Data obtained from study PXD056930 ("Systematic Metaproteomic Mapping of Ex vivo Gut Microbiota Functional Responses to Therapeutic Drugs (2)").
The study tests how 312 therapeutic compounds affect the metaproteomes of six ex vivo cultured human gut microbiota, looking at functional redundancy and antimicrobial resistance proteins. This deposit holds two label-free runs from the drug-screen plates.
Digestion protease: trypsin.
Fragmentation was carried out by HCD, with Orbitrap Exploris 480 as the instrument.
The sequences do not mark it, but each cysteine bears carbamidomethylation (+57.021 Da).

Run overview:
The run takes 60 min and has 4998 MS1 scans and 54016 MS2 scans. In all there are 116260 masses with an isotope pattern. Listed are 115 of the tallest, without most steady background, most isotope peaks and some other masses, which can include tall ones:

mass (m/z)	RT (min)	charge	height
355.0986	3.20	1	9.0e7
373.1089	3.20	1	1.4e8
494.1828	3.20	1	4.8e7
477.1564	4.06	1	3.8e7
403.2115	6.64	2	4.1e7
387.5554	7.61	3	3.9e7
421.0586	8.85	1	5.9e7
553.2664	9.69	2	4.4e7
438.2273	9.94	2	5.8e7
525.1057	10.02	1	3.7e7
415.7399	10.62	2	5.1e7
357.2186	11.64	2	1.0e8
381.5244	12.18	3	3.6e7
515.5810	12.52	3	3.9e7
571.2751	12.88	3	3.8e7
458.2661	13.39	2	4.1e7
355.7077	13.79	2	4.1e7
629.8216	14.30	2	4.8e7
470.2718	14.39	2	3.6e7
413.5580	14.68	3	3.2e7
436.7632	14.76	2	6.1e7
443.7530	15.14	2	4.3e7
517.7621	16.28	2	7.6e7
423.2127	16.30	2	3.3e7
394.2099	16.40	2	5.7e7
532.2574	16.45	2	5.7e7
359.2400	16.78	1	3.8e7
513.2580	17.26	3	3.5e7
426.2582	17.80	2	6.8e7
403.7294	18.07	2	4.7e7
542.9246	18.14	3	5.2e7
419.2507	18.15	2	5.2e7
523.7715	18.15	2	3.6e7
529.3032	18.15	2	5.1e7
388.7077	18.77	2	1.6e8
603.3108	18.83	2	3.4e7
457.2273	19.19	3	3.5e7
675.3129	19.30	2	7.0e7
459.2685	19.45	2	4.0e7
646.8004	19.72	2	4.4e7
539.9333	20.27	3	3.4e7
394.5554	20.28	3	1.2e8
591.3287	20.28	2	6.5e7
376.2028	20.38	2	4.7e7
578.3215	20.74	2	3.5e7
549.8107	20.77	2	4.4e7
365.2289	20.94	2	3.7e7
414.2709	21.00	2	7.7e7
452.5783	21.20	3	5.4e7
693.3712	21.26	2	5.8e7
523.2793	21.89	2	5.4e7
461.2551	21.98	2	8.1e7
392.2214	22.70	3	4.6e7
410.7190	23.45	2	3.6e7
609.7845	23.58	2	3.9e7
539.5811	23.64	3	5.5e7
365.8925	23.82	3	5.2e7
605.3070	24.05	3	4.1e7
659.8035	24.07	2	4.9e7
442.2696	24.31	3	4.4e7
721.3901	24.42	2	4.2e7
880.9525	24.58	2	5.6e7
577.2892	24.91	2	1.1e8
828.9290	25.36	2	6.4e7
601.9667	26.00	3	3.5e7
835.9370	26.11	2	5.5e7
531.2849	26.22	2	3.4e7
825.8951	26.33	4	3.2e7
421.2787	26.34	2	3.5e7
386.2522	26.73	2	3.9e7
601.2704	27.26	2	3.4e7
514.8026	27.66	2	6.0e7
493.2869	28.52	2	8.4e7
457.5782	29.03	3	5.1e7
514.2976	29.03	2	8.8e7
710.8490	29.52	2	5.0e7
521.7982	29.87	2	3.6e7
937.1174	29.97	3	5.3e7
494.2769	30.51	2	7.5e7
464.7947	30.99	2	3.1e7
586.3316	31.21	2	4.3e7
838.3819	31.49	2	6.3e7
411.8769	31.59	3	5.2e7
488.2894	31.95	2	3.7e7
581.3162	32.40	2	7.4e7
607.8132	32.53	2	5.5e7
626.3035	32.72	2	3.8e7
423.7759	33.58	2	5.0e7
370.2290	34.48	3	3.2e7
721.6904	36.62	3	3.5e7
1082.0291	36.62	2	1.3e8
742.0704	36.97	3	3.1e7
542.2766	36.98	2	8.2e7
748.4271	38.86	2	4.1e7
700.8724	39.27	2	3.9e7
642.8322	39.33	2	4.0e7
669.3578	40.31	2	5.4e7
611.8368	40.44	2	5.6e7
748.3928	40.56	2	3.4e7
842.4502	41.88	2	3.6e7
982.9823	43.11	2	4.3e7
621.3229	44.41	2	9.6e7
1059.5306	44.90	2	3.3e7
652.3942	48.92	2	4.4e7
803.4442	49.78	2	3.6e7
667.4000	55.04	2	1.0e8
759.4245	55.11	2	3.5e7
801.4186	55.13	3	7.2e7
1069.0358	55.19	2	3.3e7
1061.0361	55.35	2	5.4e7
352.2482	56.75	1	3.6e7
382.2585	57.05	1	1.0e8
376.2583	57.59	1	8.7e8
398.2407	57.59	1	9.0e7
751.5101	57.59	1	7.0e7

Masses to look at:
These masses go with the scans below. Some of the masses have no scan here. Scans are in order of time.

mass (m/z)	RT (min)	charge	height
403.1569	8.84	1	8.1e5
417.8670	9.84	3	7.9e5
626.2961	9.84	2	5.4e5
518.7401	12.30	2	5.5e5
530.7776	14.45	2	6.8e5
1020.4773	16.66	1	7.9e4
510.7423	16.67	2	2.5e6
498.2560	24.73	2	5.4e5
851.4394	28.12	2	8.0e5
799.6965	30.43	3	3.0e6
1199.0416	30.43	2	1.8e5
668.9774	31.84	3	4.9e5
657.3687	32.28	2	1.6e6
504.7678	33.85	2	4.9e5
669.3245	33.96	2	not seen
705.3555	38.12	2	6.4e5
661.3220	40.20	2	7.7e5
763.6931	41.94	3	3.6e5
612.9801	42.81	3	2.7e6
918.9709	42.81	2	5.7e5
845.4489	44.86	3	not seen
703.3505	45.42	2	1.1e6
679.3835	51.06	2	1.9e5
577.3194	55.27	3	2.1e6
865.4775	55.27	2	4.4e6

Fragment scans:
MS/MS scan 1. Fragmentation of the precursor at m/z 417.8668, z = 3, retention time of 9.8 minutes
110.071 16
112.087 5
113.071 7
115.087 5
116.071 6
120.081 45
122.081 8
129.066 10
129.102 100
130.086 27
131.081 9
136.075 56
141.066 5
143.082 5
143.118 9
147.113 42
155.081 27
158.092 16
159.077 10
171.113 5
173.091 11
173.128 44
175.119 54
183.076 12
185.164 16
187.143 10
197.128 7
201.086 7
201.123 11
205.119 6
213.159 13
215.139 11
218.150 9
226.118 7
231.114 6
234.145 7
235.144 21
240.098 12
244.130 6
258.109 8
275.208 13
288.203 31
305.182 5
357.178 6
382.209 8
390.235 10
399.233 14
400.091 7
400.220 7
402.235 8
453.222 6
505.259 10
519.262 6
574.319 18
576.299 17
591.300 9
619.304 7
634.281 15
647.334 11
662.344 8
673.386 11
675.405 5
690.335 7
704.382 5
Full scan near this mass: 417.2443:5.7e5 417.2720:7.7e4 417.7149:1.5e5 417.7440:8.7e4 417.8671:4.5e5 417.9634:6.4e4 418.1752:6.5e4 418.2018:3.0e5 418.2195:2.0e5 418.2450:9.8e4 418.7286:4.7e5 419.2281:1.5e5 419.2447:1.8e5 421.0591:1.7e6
Assignment: EAEQFAADDKK
ID confidence: secure
Matched peaks:
120.08  imm(F)
129.10  y1-H2O
130.09  y1-NH3
147.11  y1
173.09  a2
183.08  b2-H2O
201.09  b2
244.13  y4-H2O²⁺
258.11  internal AAD
275.21  y2
390.24  y3
453.22  y8-NH3²⁺
505.26  y4
576.30  y5
647.33  y6

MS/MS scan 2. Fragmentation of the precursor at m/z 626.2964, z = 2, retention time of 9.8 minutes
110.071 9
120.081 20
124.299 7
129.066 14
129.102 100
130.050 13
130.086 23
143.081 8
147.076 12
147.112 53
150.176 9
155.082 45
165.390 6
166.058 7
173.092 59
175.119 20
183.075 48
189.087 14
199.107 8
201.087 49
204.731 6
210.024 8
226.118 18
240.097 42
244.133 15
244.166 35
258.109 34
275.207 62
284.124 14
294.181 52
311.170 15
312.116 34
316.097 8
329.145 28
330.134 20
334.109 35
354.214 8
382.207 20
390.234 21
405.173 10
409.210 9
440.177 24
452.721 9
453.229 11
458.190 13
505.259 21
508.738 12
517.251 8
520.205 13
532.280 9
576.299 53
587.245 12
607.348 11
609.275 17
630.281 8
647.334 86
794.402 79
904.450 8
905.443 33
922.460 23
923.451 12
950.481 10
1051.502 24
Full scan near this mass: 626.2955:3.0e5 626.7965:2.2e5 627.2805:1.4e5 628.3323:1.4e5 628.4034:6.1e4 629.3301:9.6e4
The same neutral mass as scan 1, in a different charge state and at about the same time. Recurring here: that scan's b2, y1, y2, y3, y4, y5 and y6.
Assignment: EAEQFAADDKK
ID confidence: secure
Matched peaks:
120.08  imm(F)
129.10  y1-H2O
130.09  y1-NH3
143.08  internal AA
147.11  y1
173.09  a2
183.08  b2-H2O
201.09  b2
240.10  internal EQ-H2O
258.11  internal EQ
275.21  y2
312.12  b3-H2O
329.15  internal AEQ
390.23  y3
405.17  internal EQF
440.18  b4-H2O
458.19  b4
505.26  y4
517.25  y9-H2O²⁺
576.30  y5
587.25  b5-H2O
647.33  y6
794.40  y7
904.45  y8-H2O
922.46  y8
1051.50  y9

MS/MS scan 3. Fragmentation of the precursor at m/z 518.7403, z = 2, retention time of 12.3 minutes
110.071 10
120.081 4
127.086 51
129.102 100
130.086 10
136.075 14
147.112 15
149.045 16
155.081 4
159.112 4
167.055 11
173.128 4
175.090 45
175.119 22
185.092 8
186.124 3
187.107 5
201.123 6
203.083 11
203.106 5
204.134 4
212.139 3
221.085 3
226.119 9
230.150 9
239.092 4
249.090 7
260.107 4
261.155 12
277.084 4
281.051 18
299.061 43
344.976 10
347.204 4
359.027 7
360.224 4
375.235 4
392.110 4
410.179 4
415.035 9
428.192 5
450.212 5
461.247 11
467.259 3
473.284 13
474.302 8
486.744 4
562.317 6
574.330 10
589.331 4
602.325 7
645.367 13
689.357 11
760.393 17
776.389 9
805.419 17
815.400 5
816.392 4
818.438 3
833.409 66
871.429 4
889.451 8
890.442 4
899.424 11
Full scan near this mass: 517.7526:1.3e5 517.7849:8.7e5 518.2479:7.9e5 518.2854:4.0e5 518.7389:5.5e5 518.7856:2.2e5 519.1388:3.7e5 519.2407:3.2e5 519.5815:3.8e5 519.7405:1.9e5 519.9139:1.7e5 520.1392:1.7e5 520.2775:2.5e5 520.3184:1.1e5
Assignment: M(+15.99)EDALNATR
ID confidence: probable
Matched peaks:
175.12  y1
249.09  a2
277.08  b2
347.20  y3
392.11  b3
461.25  y4
486.74  parent-CH4SO²⁺
574.33  y5
645.37  y6
760.39  y7
871.43  y8-H2O
Probable co-eluting peptide: TEGNHEAGATDVTVR, charge 3, m/z 519.58; its peaks: y3 375.24, y4 474.30, y5 589.33, y8 818.44

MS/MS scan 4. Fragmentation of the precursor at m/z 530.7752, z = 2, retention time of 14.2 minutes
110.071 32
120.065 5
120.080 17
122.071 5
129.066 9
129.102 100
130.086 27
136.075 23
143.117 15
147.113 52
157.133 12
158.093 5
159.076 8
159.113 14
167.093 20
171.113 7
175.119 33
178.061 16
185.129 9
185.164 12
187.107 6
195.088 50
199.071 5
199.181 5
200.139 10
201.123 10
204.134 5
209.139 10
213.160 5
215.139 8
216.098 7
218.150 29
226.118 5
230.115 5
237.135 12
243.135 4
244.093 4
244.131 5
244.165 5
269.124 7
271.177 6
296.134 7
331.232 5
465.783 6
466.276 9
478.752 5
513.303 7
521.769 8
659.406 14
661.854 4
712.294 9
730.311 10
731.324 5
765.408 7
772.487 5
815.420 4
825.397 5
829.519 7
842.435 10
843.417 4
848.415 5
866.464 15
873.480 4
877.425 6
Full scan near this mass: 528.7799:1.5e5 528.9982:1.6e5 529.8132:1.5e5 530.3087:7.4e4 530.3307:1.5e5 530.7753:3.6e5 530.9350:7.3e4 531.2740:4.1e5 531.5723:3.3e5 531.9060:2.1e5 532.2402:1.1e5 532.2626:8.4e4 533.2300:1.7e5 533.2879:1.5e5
Assignment: GHTGTEFIAK
ID confidence: secure
Matched peaks:
110.07  imm(H)
120.08  imm(F)
129.10  y1-H2O
130.09  y1-NH3
147.11  y1
167.09  a2
195.09  b2
200.14  y2-H2O
201.12  y2-NH3
218.15  y2
296.13  b3
331.23  y3
521.77  parent-H2O²⁺
712.29  b7-H2O
730.31  b7
765.41  y7
825.40  b8-H2O
866.46  y8

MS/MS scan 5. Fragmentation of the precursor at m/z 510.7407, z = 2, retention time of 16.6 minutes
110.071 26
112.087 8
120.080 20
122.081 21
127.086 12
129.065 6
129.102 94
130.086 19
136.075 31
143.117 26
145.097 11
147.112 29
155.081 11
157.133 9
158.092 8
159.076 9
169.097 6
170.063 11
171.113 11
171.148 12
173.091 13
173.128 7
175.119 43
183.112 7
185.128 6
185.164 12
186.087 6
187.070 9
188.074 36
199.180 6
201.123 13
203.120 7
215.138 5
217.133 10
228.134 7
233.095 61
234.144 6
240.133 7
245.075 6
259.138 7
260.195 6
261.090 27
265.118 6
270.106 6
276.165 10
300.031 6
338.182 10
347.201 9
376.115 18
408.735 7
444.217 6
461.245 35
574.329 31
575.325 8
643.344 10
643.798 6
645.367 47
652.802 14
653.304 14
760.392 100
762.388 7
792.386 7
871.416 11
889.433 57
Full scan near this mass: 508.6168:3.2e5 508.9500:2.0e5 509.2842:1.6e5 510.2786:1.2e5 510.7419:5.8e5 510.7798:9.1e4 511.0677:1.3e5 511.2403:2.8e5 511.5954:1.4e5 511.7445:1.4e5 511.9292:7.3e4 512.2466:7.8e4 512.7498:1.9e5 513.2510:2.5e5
Against scan 3, this peptide measures about 16.00 Da lighter. The peaks in common include scan 3's y1, y3, y4, y5, y6 and y7. Shifted by that mass: scan 3's b2 to 261.09, b3 to 376.12.
Assignment: MEDALNATR
ID confidence: secure
Matched peaks:
112.09  imm(R-NH3)
145.10  internal AT-CO
155.08  internal AT-H2O
157.13  internal AL-CO
158.09  y1-NH3
159.08  internal DA-CO
173.09  internal AT
175.12  y1
185.13  internal AL
186.09  internal NA
187.07  internal DA
228.13  internal LN
233.10  a2
245.08  internal ED
259.14  y2-NH3
261.09  b2
276.17  y2
347.20  y3
376.12  b3
444.22  y4-NH3
461.25  y4
574.33  y5
645.37  y6
760.39  y7
871.42  y8-H2O
889.43  y8

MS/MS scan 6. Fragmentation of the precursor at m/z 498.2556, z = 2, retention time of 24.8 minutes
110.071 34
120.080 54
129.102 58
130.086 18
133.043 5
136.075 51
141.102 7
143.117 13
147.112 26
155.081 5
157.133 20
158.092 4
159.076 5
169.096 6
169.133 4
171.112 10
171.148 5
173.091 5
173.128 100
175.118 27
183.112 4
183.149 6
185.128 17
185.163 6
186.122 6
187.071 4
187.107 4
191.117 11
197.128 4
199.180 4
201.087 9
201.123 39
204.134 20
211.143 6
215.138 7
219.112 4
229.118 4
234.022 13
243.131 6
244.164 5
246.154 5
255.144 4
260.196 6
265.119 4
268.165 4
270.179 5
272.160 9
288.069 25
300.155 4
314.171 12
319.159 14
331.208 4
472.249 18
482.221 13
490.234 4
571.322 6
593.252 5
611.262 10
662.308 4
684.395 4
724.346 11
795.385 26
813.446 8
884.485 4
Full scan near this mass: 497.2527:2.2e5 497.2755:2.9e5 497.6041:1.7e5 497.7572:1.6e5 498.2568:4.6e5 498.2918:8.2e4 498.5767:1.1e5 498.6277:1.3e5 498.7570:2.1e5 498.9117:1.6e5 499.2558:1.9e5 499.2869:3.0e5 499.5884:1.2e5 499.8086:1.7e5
Assignment: SLALEYN(+0.98)GK
ID confidence: secure
Matched peaks:
129.10  y1-H2O
130.09  y1-NH3
136.08  imm(Y)
147.11  y1
157.13  internal LA-CO
173.13  a2
183.11  b2-H2O
185.13  internal LA
186.12  y2-H2O
187.11  y2-NH3
201.12  b2
204.13  y2
215.14  internal LE-CO
243.13  internal LE
244.16  a3
272.16  b3
314.17  internal ALE
319.16  y3
482.22  y4
593.25  y5-H2O
611.26  y5
724.35  y6
795.39  y7

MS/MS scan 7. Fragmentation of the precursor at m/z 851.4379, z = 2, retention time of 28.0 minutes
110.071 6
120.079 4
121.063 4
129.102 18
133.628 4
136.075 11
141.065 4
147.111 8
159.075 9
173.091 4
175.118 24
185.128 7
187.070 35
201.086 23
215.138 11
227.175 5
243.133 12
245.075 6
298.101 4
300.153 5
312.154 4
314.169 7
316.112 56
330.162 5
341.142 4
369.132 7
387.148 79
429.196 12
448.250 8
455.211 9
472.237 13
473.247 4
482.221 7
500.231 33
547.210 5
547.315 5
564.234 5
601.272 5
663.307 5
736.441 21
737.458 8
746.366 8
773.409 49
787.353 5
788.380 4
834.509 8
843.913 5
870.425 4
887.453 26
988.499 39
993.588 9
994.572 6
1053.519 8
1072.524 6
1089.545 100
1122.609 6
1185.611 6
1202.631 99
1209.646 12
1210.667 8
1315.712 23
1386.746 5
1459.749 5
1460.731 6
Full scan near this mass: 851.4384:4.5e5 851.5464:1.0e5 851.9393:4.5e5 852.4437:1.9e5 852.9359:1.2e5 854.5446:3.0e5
Assignment: ADEAIITTNPEVSSVR
ID confidence: secure
Matched peaks:
159.08  a2
173.09  internal EA-CO
175.12  y1
185.13  internal AI
187.07  b2
201.09  internal EA
215.14  internal IT
227.18  internal II
245.08  internal DE
298.10  b3-H2O
314.17  internal EAI
316.11  b3
341.14  internal NPE
387.15  b4
429.20  internal DEAI
448.25  y4
472.24  a5
482.22  b5-H2O
500.23  b5
547.32  y5
773.41  y7
870.43  y8-NH3
887.45  y8
988.50  y9
1072.52  y10-NH3
1089.55  y10
1185.61  y11-NH3
1202.63  y11
1315.71  y12
1386.75  y13

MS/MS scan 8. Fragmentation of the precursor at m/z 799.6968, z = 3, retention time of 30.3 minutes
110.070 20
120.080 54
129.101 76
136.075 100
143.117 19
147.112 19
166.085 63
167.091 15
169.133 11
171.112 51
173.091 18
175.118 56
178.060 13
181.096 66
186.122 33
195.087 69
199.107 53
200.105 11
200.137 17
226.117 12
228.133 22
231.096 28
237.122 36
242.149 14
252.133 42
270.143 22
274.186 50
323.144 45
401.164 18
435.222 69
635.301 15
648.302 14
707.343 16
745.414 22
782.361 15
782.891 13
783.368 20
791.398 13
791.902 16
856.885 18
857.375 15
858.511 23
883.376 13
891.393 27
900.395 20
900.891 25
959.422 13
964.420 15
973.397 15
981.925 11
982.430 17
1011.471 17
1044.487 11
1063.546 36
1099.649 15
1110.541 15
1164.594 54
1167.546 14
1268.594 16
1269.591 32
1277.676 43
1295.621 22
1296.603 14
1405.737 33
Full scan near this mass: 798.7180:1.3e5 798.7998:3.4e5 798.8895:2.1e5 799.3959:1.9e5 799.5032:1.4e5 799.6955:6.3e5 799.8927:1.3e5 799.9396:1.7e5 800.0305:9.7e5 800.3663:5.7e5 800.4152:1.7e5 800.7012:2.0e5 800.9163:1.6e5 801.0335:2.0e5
Assignment: KVSPNDHANFGQSTNDSYPTAF
ID confidence: probable
Matched peaks:
110.07  imm(H)
120.08  imm(F)
136.08  imm(Y)
166.09  y1
237.12  y2
252.13  internal PTA-H2O
270.14  internal PTA
323.14  internal HAN
435.22  y4
648.30  b12²⁺
856.89  b16²⁺
891.39  b17-H2O²⁺
900.40  b17²⁺
900.89  b17²⁺ isotope
981.93  b18²⁺
982.43  b18²⁺ isotope
1110.54  b10
1167.55  b11
1295.62  b12

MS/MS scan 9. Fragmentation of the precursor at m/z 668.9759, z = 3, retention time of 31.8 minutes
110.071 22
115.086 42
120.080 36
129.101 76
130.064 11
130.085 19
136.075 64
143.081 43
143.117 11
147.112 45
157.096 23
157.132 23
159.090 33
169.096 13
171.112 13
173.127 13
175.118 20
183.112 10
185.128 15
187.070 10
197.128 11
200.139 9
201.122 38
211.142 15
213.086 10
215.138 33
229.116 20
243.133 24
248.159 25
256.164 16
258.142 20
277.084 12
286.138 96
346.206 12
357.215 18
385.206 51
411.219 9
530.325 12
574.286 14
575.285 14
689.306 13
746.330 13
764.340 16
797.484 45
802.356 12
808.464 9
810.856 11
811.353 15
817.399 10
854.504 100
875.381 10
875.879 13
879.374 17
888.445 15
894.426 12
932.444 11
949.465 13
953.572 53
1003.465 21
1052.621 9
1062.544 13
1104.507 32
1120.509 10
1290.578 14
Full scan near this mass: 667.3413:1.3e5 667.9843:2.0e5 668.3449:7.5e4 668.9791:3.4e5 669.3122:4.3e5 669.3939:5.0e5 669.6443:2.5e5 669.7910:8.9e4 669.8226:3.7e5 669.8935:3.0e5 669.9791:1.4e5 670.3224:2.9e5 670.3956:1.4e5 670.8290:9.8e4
Assignment: AALEESNWTDAKDYYTK
ID confidence: secure
Matched peaks:
115.09  a2
129.10  y1-H2O
130.09  y1-NH3
136.08  imm(Y)
143.08  b2
147.11  y1
159.09  imm(W)
248.16  y2
256.16  b3
385.21  b4
411.22  y3
574.29  y4
689.31  y5
746.33  y12²⁺
802.36  y13-NH3²⁺
810.86  y13²⁺
811.35  y13²⁺ isotope
817.40  y6
875.38  y14²⁺
875.88  y14²⁺ isotope
879.37  b15²⁺
888.45  y7
1003.47  y8
1104.51  y9
1290.58  y10

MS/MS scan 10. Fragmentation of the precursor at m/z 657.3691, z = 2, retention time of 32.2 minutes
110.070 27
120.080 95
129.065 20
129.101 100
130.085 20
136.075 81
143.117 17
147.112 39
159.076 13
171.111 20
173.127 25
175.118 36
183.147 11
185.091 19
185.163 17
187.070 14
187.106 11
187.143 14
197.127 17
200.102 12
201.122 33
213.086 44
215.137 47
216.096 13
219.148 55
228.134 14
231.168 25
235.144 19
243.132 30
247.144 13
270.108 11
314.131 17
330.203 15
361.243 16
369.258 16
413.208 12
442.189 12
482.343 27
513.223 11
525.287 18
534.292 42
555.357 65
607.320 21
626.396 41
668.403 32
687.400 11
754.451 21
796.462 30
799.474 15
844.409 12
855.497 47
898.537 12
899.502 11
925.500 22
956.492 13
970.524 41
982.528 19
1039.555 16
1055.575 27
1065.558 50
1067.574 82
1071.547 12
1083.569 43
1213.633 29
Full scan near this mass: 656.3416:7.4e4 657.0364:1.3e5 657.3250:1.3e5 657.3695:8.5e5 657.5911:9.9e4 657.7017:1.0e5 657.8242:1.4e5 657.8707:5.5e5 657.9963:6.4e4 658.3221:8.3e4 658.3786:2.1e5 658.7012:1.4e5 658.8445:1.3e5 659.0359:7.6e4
Assignment: FVPDTQAPLGIR
ID confidence: probable
Matched peaks:
120.08  imm(F)
175.12  y1
219.15  a2
247.14  b2
314.13  internal PDT
442.19  internal PDTQ
513.22  internal PDTQA
525.29  y10-H2O²⁺
534.29  y10²⁺
555.36  y5
626.40  y6
754.45  y7
855.50  y8
970.52  y9
1067.57  y10

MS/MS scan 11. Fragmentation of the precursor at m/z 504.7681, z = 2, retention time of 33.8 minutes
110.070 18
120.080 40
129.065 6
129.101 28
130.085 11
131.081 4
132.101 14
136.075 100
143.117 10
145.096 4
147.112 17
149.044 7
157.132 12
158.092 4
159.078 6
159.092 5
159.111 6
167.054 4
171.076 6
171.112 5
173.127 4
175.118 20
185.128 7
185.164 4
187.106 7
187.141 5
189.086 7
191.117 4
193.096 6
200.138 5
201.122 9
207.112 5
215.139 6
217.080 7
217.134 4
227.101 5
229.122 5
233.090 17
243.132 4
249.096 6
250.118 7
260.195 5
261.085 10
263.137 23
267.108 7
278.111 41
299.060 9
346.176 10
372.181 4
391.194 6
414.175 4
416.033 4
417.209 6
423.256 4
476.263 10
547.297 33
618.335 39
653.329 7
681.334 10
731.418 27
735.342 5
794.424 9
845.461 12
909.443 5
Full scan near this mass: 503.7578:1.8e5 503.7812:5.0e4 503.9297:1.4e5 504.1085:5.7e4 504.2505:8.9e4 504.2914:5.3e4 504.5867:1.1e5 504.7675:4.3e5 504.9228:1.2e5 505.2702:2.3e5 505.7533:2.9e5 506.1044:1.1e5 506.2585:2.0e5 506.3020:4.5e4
Assignment: YNLAAMVAR
ID confidence: secure
Matched peaks:
136.08  imm(Y)
143.12  internal VA-CO
157.13  internal LA-CO
158.09  y1-NH3
171.11  internal VA
175.12  y1
185.13  internal LA
250.12  a2
261.09  b2-NH3
278.11  b2
391.19  b3
476.26  y4
547.30  y5
618.34  y6
731.42  y7
845.46  y8

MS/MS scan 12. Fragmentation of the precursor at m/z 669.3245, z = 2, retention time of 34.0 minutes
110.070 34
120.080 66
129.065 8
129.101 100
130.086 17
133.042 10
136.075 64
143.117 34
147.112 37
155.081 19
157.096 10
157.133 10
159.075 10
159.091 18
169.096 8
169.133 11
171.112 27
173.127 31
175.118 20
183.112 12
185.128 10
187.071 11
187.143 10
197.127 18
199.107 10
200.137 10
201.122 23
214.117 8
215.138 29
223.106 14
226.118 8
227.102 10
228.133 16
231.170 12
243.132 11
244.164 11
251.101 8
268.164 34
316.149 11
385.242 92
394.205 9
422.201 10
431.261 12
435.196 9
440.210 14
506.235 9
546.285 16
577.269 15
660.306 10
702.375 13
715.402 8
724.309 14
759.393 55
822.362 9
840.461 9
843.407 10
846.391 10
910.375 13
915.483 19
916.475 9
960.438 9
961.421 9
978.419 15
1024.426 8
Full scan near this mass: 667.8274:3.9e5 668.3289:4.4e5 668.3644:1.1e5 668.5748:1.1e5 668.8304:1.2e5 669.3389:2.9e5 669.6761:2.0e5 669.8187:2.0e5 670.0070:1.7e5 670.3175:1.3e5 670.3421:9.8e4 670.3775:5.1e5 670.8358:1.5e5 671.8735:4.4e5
Assignment: LSLNWM(+15.99)AACGAK
ID confidence: secure
Matched peaks:
129.10  y1-H2O
130.09  y1-NH3
133.04  imm(C(cam))
147.11  y1
159.09  imm(W)
173.13  a2
183.11  b2-H2O
200.14  y2-H2O
201.12  b2
435.20  y4
506.24  y5
577.27  y6
660.31  parent-H2O²⁺
724.31  y7
846.39  y8-CH4SO
910.38  y8
1024.43  y9
Probable co-eluting peptide: FNDKGEMVGLGVGGVDGNLK, charge 3, m/z 669.34; its peaks: y4 431.26, y5 546.29, y7 702.38, y8 759.39, y10 915.48

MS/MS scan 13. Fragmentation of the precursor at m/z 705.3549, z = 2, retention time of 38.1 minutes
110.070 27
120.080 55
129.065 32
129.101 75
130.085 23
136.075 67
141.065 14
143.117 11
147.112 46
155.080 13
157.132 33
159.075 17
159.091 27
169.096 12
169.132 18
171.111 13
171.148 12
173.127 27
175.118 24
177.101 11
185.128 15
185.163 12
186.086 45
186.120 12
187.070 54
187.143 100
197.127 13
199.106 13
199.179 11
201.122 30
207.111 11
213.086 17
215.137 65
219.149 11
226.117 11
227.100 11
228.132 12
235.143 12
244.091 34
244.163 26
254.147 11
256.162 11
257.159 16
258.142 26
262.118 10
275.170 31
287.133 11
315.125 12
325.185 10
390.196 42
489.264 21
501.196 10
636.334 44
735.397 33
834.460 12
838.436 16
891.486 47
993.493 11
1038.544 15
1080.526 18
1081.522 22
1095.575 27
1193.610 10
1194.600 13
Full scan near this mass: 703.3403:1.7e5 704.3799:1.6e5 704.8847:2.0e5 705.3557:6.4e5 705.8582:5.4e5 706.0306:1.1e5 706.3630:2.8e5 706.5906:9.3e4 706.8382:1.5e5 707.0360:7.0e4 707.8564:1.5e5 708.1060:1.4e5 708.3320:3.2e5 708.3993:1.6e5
Assignment: GAGEGFGVVFVDQK
ID confidence: secure
Matched peaks:
120.08  imm(F)
129.07  b2
129.10  y1-H2O
130.09  y1-NH3
147.11  y1
186.09  b3
244.09  internal GEG
256.16  internal GVV
257.16  y2-H2O
258.14  y2-NH3
262.12  internal GFG
275.17  y2
287.13  a4
315.13  b4
390.20  y3
489.26  y4
636.33  y5
735.40  y6
834.46  y7
891.49  y8
1038.54  y9
1095.58  y10

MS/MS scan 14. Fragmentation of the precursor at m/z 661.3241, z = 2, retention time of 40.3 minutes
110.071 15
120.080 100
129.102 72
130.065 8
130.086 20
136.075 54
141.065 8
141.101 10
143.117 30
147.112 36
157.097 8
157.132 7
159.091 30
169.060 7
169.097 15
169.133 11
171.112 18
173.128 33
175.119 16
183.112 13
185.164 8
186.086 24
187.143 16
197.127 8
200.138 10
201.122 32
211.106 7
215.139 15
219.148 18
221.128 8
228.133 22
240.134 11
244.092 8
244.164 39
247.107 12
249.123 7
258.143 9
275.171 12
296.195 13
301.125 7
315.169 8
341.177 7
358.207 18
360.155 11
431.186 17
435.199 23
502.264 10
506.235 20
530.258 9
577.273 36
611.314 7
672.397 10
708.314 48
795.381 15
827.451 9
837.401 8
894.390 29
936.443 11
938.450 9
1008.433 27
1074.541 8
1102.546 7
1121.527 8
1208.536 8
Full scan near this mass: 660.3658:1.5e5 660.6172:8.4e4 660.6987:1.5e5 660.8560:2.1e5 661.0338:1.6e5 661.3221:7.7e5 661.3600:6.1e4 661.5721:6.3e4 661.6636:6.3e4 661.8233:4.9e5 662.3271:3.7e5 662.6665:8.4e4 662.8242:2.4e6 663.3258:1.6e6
Compared with scan 12, this peptide measures about 16.00 Da lighter. Recurring here: that scan's b2, y1, y4, y5 and y6. Moved by the same mass: scan 12's y7 to 708.31, y8 to 894.39, y9 to 1008.43.
Assignment: LSLNWMAACGAK
ID confidence: secure
Matched peaks:
129.10  y1-H2O
130.09  y1-NH3
147.11  y1
159.09  imm(W)
173.13  a2
183.11  b2-H2O
200.14  y2-H2O
201.12  b2
258.14  y3-NH3
275.17  y3
296.20  b3-H2O
435.20  y4
506.24  y5
577.27  y6
708.31  y7
894.39  y8
1008.43  y9
1121.53  y10

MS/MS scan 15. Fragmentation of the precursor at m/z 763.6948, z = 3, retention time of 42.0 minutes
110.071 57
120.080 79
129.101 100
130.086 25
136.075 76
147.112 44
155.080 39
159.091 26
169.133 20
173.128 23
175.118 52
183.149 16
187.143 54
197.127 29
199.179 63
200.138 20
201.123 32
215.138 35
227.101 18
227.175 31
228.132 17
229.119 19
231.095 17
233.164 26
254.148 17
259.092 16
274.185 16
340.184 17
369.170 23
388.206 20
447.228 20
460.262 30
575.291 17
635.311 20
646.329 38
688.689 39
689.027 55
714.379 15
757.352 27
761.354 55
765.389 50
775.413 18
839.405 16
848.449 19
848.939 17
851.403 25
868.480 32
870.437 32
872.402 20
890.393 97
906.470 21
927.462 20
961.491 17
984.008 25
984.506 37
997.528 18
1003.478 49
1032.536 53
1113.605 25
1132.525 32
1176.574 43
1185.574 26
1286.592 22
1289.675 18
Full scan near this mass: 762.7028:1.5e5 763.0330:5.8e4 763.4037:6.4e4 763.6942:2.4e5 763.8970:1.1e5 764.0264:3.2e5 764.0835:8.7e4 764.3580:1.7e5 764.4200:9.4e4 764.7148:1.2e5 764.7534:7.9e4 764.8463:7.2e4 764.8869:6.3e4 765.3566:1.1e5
Assignment: CEKPELLGTEEVE(+14.02)DADWVR
ID confidence: outside chance
Next best: CEKPELLGTEE(+14.02)VEDADWVR (outside chance)
The fragments leave the site open.
Matched peaks for the leading candidate:
159.09  imm(W)
175.12  y1
274.19  y2
460.26  y3
575.29  y4
646.33  y5
757.35  b6
761.35  y6
870.44  b7
927.46  b8
1003.48  y8
1132.53  y9
1286.59  b11

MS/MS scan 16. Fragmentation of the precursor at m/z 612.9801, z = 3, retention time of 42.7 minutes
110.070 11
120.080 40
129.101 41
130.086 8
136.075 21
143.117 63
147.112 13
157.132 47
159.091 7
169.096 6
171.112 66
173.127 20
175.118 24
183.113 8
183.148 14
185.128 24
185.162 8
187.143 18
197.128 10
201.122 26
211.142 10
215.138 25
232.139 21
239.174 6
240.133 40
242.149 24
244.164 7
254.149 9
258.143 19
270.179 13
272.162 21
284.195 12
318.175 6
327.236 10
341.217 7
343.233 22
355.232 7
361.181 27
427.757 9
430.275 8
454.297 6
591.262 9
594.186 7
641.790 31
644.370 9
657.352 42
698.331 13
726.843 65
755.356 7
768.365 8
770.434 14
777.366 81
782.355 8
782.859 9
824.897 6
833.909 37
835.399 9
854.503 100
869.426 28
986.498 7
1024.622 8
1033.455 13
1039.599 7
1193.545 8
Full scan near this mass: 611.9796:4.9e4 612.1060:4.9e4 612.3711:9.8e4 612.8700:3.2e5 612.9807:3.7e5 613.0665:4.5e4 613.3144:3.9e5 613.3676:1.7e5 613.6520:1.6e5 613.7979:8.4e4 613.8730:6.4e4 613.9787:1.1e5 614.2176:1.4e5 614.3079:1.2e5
Assignment: VALTGLTMAEAFRDEGR
ID confidence: secure
Matched peaks:
120.08  imm(F)
143.12  a2
171.11  b2
175.12  y1
187.14  internal LT-CO
197.13  internal LT-H2O
215.14  internal LT
232.14  y2
284.20  b3
361.18  y3
591.26  y10²⁺
641.79  y11²⁺
698.33  y12²⁺
726.84  y13²⁺
768.37  y14-H2O²⁺
777.37  y14²⁺
824.90  y15-H2O²⁺
833.91  y15²⁺
869.43  y16²⁺
1033.46  y9-NH3
Probable co-eluting peptide: AIGLVIPELNGK, charge 2, m/z 612.37; its peaks: y1 147.11, b2 185.13, b3 242.15, y3 318.18, b4 355.23, b5 454.30, y6 657.35, y7 770.43

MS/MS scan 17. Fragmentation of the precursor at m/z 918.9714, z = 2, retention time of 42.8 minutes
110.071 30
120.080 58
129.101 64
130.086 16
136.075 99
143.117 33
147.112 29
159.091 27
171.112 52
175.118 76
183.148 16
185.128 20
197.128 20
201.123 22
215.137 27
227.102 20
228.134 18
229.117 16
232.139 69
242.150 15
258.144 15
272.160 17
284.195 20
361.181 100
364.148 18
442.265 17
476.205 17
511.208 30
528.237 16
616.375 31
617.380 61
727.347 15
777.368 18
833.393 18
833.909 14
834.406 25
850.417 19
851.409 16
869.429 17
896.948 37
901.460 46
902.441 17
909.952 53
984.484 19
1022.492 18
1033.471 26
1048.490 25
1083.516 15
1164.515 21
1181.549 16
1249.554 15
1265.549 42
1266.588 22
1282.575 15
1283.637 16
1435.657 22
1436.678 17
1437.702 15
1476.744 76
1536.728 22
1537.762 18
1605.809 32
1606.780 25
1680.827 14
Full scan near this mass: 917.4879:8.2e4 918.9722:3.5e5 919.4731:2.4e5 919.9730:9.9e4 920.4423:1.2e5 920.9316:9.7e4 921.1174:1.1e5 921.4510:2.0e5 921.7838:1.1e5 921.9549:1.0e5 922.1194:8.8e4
The same neutral mass as scan 16, in a different charge state and at about the same time. Recurring here: that scan's b2, b3, y1, y2, y3, y14²⁺, y15²⁺ and y16²⁺.
Assignment: VALTGLTMAEAFRDEGR
ID confidence: secure
Matched peaks:
120.08  imm(F)
143.12  a2
171.11  b2
175.12  y1
185.13  internal AL
197.13  internal LT-H2O
215.14  internal LT
232.14  y2
272.16  internal LTG
284.20  b3
361.18  y3
442.27  b5
476.21  y4
777.37  y14²⁺
833.39  y7-NH3
833.91  y15²⁺
834.41  y15²⁺ isotope
850.42  y7
869.43  y16²⁺
909.95  parent-H2O²⁺
1033.47  y9-NH3
1164.52  y10-NH3
1265.55  y11-NH3
1282.58  y11
1435.66  y13-NH3
1476.74  b14

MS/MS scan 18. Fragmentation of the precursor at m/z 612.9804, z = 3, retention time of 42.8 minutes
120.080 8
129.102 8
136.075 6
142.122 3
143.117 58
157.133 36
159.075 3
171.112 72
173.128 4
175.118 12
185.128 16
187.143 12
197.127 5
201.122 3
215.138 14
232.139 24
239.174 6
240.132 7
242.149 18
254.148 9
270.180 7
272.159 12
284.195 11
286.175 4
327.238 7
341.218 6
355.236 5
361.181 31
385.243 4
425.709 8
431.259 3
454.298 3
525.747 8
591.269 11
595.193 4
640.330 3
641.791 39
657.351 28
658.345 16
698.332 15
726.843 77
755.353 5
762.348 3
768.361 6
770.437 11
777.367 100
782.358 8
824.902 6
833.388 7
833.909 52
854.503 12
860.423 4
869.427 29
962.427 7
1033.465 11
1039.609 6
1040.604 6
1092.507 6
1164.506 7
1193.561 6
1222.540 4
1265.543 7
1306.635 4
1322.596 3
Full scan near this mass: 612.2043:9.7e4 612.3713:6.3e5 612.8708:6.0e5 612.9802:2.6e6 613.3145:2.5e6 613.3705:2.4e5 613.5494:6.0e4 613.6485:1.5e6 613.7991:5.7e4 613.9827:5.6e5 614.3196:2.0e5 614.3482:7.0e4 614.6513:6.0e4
The same precursor as scan 16 and at about the same time. Shared peaks include that scan's y3, y10²⁺, y11²⁺, y12²⁺, y13²⁺, y14²⁺, y15²⁺ and y16²⁺.
Assignment: VALTGLTMAEAFRDEGR
ID confidence: secure
Matched peaks:
120.08  imm(F)
143.12  a2
159.08  internal TG
171.11  b2
175.12  y1
187.14  internal LT-CO
197.13  internal LT-H2O
215.14  internal LT
232.14  y2
254.15  internal LTG-H2O
272.16  internal LTG
284.20  b3
286.18  internal ALT
361.18  y3
385.24  b4
425.71  y7²⁺
525.75  y9²⁺
591.27  y10²⁺
641.79  y11²⁺
698.33  y12²⁺
726.84  y13²⁺
762.35  y6-NH3
768.36  y14-H2O²⁺
777.37  y14²⁺
824.90  y15-H2O²⁺
833.39  y7-NH3
833.91  y15²⁺
860.42  y16-H2O²⁺
869.43  y16²⁺
962.43  y8-NH3
1033.47  y9-NH3
1164.51  y10-NH3
1265.54  y11-NH3
Probable co-eluting peptide: AIGLVIPELNGK, charge 2, m/z 612.37; its peaks: b2 185.13, b3 242.15, y4 431.26, b5 454.30, y6 657.35, y7 770.44, y10 1039.61

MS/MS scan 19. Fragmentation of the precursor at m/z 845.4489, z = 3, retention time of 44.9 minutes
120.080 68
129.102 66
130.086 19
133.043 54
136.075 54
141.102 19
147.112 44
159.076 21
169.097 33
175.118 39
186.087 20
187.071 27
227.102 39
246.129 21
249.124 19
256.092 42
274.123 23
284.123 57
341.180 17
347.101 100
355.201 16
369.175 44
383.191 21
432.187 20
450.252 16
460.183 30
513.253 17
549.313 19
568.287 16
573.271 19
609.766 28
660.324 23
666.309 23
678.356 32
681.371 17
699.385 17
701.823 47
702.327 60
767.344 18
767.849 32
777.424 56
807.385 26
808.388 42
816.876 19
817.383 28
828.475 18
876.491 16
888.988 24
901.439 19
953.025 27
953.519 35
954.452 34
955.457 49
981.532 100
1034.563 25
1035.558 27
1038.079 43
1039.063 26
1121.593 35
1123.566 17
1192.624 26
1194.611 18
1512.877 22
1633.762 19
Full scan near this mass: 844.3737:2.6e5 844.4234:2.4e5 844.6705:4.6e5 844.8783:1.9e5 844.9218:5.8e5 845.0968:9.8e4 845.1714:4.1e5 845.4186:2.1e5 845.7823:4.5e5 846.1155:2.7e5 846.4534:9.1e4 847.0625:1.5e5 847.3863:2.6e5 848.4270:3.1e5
Assignment: ADCLLGGATYSTADTIRPALQLVK
ID confidence: probable
Matched peaks:
129.10  y1-H2O
130.09  y1-NH3
133.04  imm(C(cam))
136.08  imm(Y)
147.11  y1
159.08  a2
186.09  internal GGA
187.07  b2
347.10  b3
432.19  a4
460.18  b4
573.27  b5
888.99  y16²⁺
953.03  y18²⁺
953.52  y18²⁺ isotope
981.53  y19²⁺
1038.08  y20²⁺
1194.61  b23²⁺
1512.88  y14
Probable co-eluting peptide: GEAFDPHQHQAIAMVPAPEGVASGTVVEVFQR, charge 4, m/z 844.42; its peaks: y1 175.12, y4 549.31, y5 678.36, y6 777.42, y7 876.49, y9 1034.56, y10 1121.59, y11 1192.62

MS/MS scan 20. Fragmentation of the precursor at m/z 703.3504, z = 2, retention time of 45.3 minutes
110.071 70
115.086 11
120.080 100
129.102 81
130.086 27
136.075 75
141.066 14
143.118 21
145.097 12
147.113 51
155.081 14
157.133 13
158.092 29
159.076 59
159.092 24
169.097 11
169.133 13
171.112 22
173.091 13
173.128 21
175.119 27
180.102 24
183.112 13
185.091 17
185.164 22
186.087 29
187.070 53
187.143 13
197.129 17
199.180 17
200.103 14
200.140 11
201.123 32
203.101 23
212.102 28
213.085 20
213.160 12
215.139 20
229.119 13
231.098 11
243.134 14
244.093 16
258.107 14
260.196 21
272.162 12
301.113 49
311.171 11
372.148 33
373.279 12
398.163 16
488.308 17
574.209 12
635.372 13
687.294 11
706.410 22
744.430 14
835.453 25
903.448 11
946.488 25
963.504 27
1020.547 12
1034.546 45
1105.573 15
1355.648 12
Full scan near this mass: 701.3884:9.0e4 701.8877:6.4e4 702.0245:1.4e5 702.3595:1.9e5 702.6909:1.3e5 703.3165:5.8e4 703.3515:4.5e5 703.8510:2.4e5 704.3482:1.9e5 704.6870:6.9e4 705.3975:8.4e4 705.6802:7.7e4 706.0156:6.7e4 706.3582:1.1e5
Assignment: DANAAQEAFDILK
ID confidence: secure
Matched peaks:
120.08  imm(F)
129.10  y1-H2O
130.09  y1-NH3
147.11  y1
159.08  a2
187.07  b2
260.20  y2
301.11  b3
372.15  b4
373.28  y3
488.31  y4
635.37  y5
706.41  y6
835.45  y7
946.49  y8-NH3
963.50  y8
1034.55  y9
1105.57  y10

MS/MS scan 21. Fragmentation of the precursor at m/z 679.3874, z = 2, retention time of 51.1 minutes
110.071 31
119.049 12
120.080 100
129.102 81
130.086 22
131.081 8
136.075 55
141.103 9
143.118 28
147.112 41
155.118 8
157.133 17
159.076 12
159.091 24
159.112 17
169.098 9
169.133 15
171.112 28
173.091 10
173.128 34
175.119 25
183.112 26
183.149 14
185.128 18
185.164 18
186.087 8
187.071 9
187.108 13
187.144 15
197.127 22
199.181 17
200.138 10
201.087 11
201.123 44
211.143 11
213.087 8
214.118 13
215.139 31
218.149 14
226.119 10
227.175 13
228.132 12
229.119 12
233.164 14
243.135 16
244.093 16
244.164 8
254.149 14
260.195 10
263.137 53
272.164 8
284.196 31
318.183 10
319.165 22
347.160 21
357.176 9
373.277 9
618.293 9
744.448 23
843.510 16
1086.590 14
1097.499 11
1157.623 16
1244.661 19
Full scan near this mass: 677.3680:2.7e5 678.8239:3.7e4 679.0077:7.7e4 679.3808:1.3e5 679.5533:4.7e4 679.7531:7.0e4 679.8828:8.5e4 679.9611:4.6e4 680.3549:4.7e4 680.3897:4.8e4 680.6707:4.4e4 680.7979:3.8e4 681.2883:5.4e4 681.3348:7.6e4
Assignment: ISADQVEELLLK
ID confidence: probable
Matched peaks:
129.10  y1-H2O
130.09  y1-NH3
147.11  y1
173.13  a2
183.11  b2-H2O
201.12  b2
244.16  a3
254.15  b3-H2O
260.20  y2
272.16  b3
357.18  internal QVE
373.28  y3
744.45  y6
843.51  y7
1086.59  y9
1157.62  y10
1244.66  y11

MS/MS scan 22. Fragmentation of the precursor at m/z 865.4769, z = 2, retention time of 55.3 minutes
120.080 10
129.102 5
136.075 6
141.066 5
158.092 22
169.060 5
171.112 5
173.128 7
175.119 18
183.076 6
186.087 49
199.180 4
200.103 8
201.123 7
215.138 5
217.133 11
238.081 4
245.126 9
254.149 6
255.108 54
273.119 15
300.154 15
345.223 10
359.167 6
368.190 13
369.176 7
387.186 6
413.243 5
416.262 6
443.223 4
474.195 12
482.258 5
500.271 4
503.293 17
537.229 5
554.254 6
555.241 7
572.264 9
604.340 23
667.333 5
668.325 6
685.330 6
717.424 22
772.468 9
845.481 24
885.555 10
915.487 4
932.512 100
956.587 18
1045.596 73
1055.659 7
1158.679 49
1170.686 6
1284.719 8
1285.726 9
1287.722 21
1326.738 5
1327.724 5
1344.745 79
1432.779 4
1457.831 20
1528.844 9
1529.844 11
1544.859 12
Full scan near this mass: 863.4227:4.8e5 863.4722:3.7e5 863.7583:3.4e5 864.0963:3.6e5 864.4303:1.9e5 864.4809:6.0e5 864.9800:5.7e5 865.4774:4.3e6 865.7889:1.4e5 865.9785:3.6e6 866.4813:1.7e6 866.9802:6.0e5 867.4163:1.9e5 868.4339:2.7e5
Assignment: NASLGELLSQLTSAGIR
ID confidence: secure
Matched peaks:
158.09  a2
169.06  b2-NH3
171.11  internal LG
173.13  internal SL-CO
175.12  y1
186.09  b2
201.12  internal SL
215.14  internal LT
245.13  a3
255.11  b3-H2O
273.12  b3
300.15  internal LGE
345.22  y3
368.19  b4-H2O
369.18  b4-NH3
387.19  internal SLGE
416.26  y4
443.22  b5
503.29  y5
554.25  b6-H2O
555.24  b6-NH3
572.26  b6
604.34  y6
667.33  b7-H2O
668.33  b7-NH3
717.42  y7
845.48  y8
915.49  y9-NH3
932.51  y9
1045.60  y10
1158.68  y11
1287.72  y12
1326.74  y13-H2O
1327.72  y13-NH3
1344.75  y13
1457.83  y14
1544.86  y15

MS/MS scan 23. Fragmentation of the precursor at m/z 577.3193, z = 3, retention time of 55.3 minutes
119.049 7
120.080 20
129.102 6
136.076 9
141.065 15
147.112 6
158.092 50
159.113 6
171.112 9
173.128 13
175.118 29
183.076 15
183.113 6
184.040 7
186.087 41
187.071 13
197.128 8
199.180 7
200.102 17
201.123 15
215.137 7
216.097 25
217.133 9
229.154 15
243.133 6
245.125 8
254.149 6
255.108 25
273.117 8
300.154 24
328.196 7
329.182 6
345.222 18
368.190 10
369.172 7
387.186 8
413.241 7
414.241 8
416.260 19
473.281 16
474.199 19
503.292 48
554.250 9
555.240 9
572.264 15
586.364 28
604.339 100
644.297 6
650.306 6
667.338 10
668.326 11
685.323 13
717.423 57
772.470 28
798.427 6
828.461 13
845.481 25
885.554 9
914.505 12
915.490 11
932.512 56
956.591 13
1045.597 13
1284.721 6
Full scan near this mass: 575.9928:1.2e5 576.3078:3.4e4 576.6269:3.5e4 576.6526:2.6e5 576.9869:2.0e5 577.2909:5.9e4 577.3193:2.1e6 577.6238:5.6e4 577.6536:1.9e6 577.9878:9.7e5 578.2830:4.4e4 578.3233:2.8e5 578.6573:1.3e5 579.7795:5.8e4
The same neutral mass as scan 22, in a different charge state and at about the same time. Shared peaks include that scan's y3, y4, y5, y6, y7, y8, y9 and y10.
Assignment: NASLGELLSQLTSAGIR
ID confidence: secure
Matched peaks:
158.09  a2
171.11  internal LG
173.13  internal SL-CO
175.12  y1
183.11  internal SL-H2O
186.09  b2
187.07  internal GE
197.13  internal LT-H2O
201.12  internal SL
215.14  internal LT
216.10  internal SQ
243.13  internal EL
245.13  a3
255.11  b3-H2O
273.12  b3
300.15  internal LGE
328.20  y3-NH3
329.18  internal LSQ
345.22  y3
368.19  b4-H2O
369.17  b4-NH3
387.19  internal SLGE
413.24  internal LGEL
414.24  y8-H2O²⁺
416.26  y4
503.29  y5
554.25  b6-H2O
555.24  b6-NH3
572.26  b6
604.34  y6
667.34  b7-H2O
668.33  b7-NH3
717.42  y7
798.43  b8
828.46  y8-NH3
845.48  y8
914.51  y9-H2O
915.49  y9-NH3
932.51  y9
1045.60  y10

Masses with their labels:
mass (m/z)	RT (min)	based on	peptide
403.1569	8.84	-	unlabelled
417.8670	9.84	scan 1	EAEQFAADDKK
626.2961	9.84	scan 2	EAEQFAADDKK
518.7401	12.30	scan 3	M(+15.99)EDALNATR
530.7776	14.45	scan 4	GHTGTEFIAK
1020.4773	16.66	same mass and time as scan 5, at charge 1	MEDALNATR
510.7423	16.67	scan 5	MEDALNATR
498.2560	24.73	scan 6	SLALEYN(+0.98)GK
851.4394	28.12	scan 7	ADEAIITTNPEVSSVR
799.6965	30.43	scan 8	KVSPNDHANFGQSTNDSYPTAF
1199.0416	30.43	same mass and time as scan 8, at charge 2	KVSPNDHANFGQSTNDSYPTAF
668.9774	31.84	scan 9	AALEESNWTDAKDYYTK
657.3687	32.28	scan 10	FVPDTQAPLGIR
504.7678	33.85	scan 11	YNLAAMVAR
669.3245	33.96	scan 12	LSLNWM(+15.99)AACGAK
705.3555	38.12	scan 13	GAGEGFGVVFVDQK
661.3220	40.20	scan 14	LSLNWMAACGAK
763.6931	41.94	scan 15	CEKPELLGTEEVE(+14.02)DADWVR (only a guess)
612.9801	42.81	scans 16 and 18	VALTGLTMAEAFRDEGR
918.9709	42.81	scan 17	VALTGLTMAEAFRDEGR
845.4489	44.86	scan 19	ADCLLGGATYSTADTIRPALQLVK
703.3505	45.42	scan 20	DANAAQEAFDILK
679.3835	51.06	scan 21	ISADQVEELLLK
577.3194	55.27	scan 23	NASLGELLSQLTSAGIR
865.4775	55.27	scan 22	NASLGELLSQLTSAGIR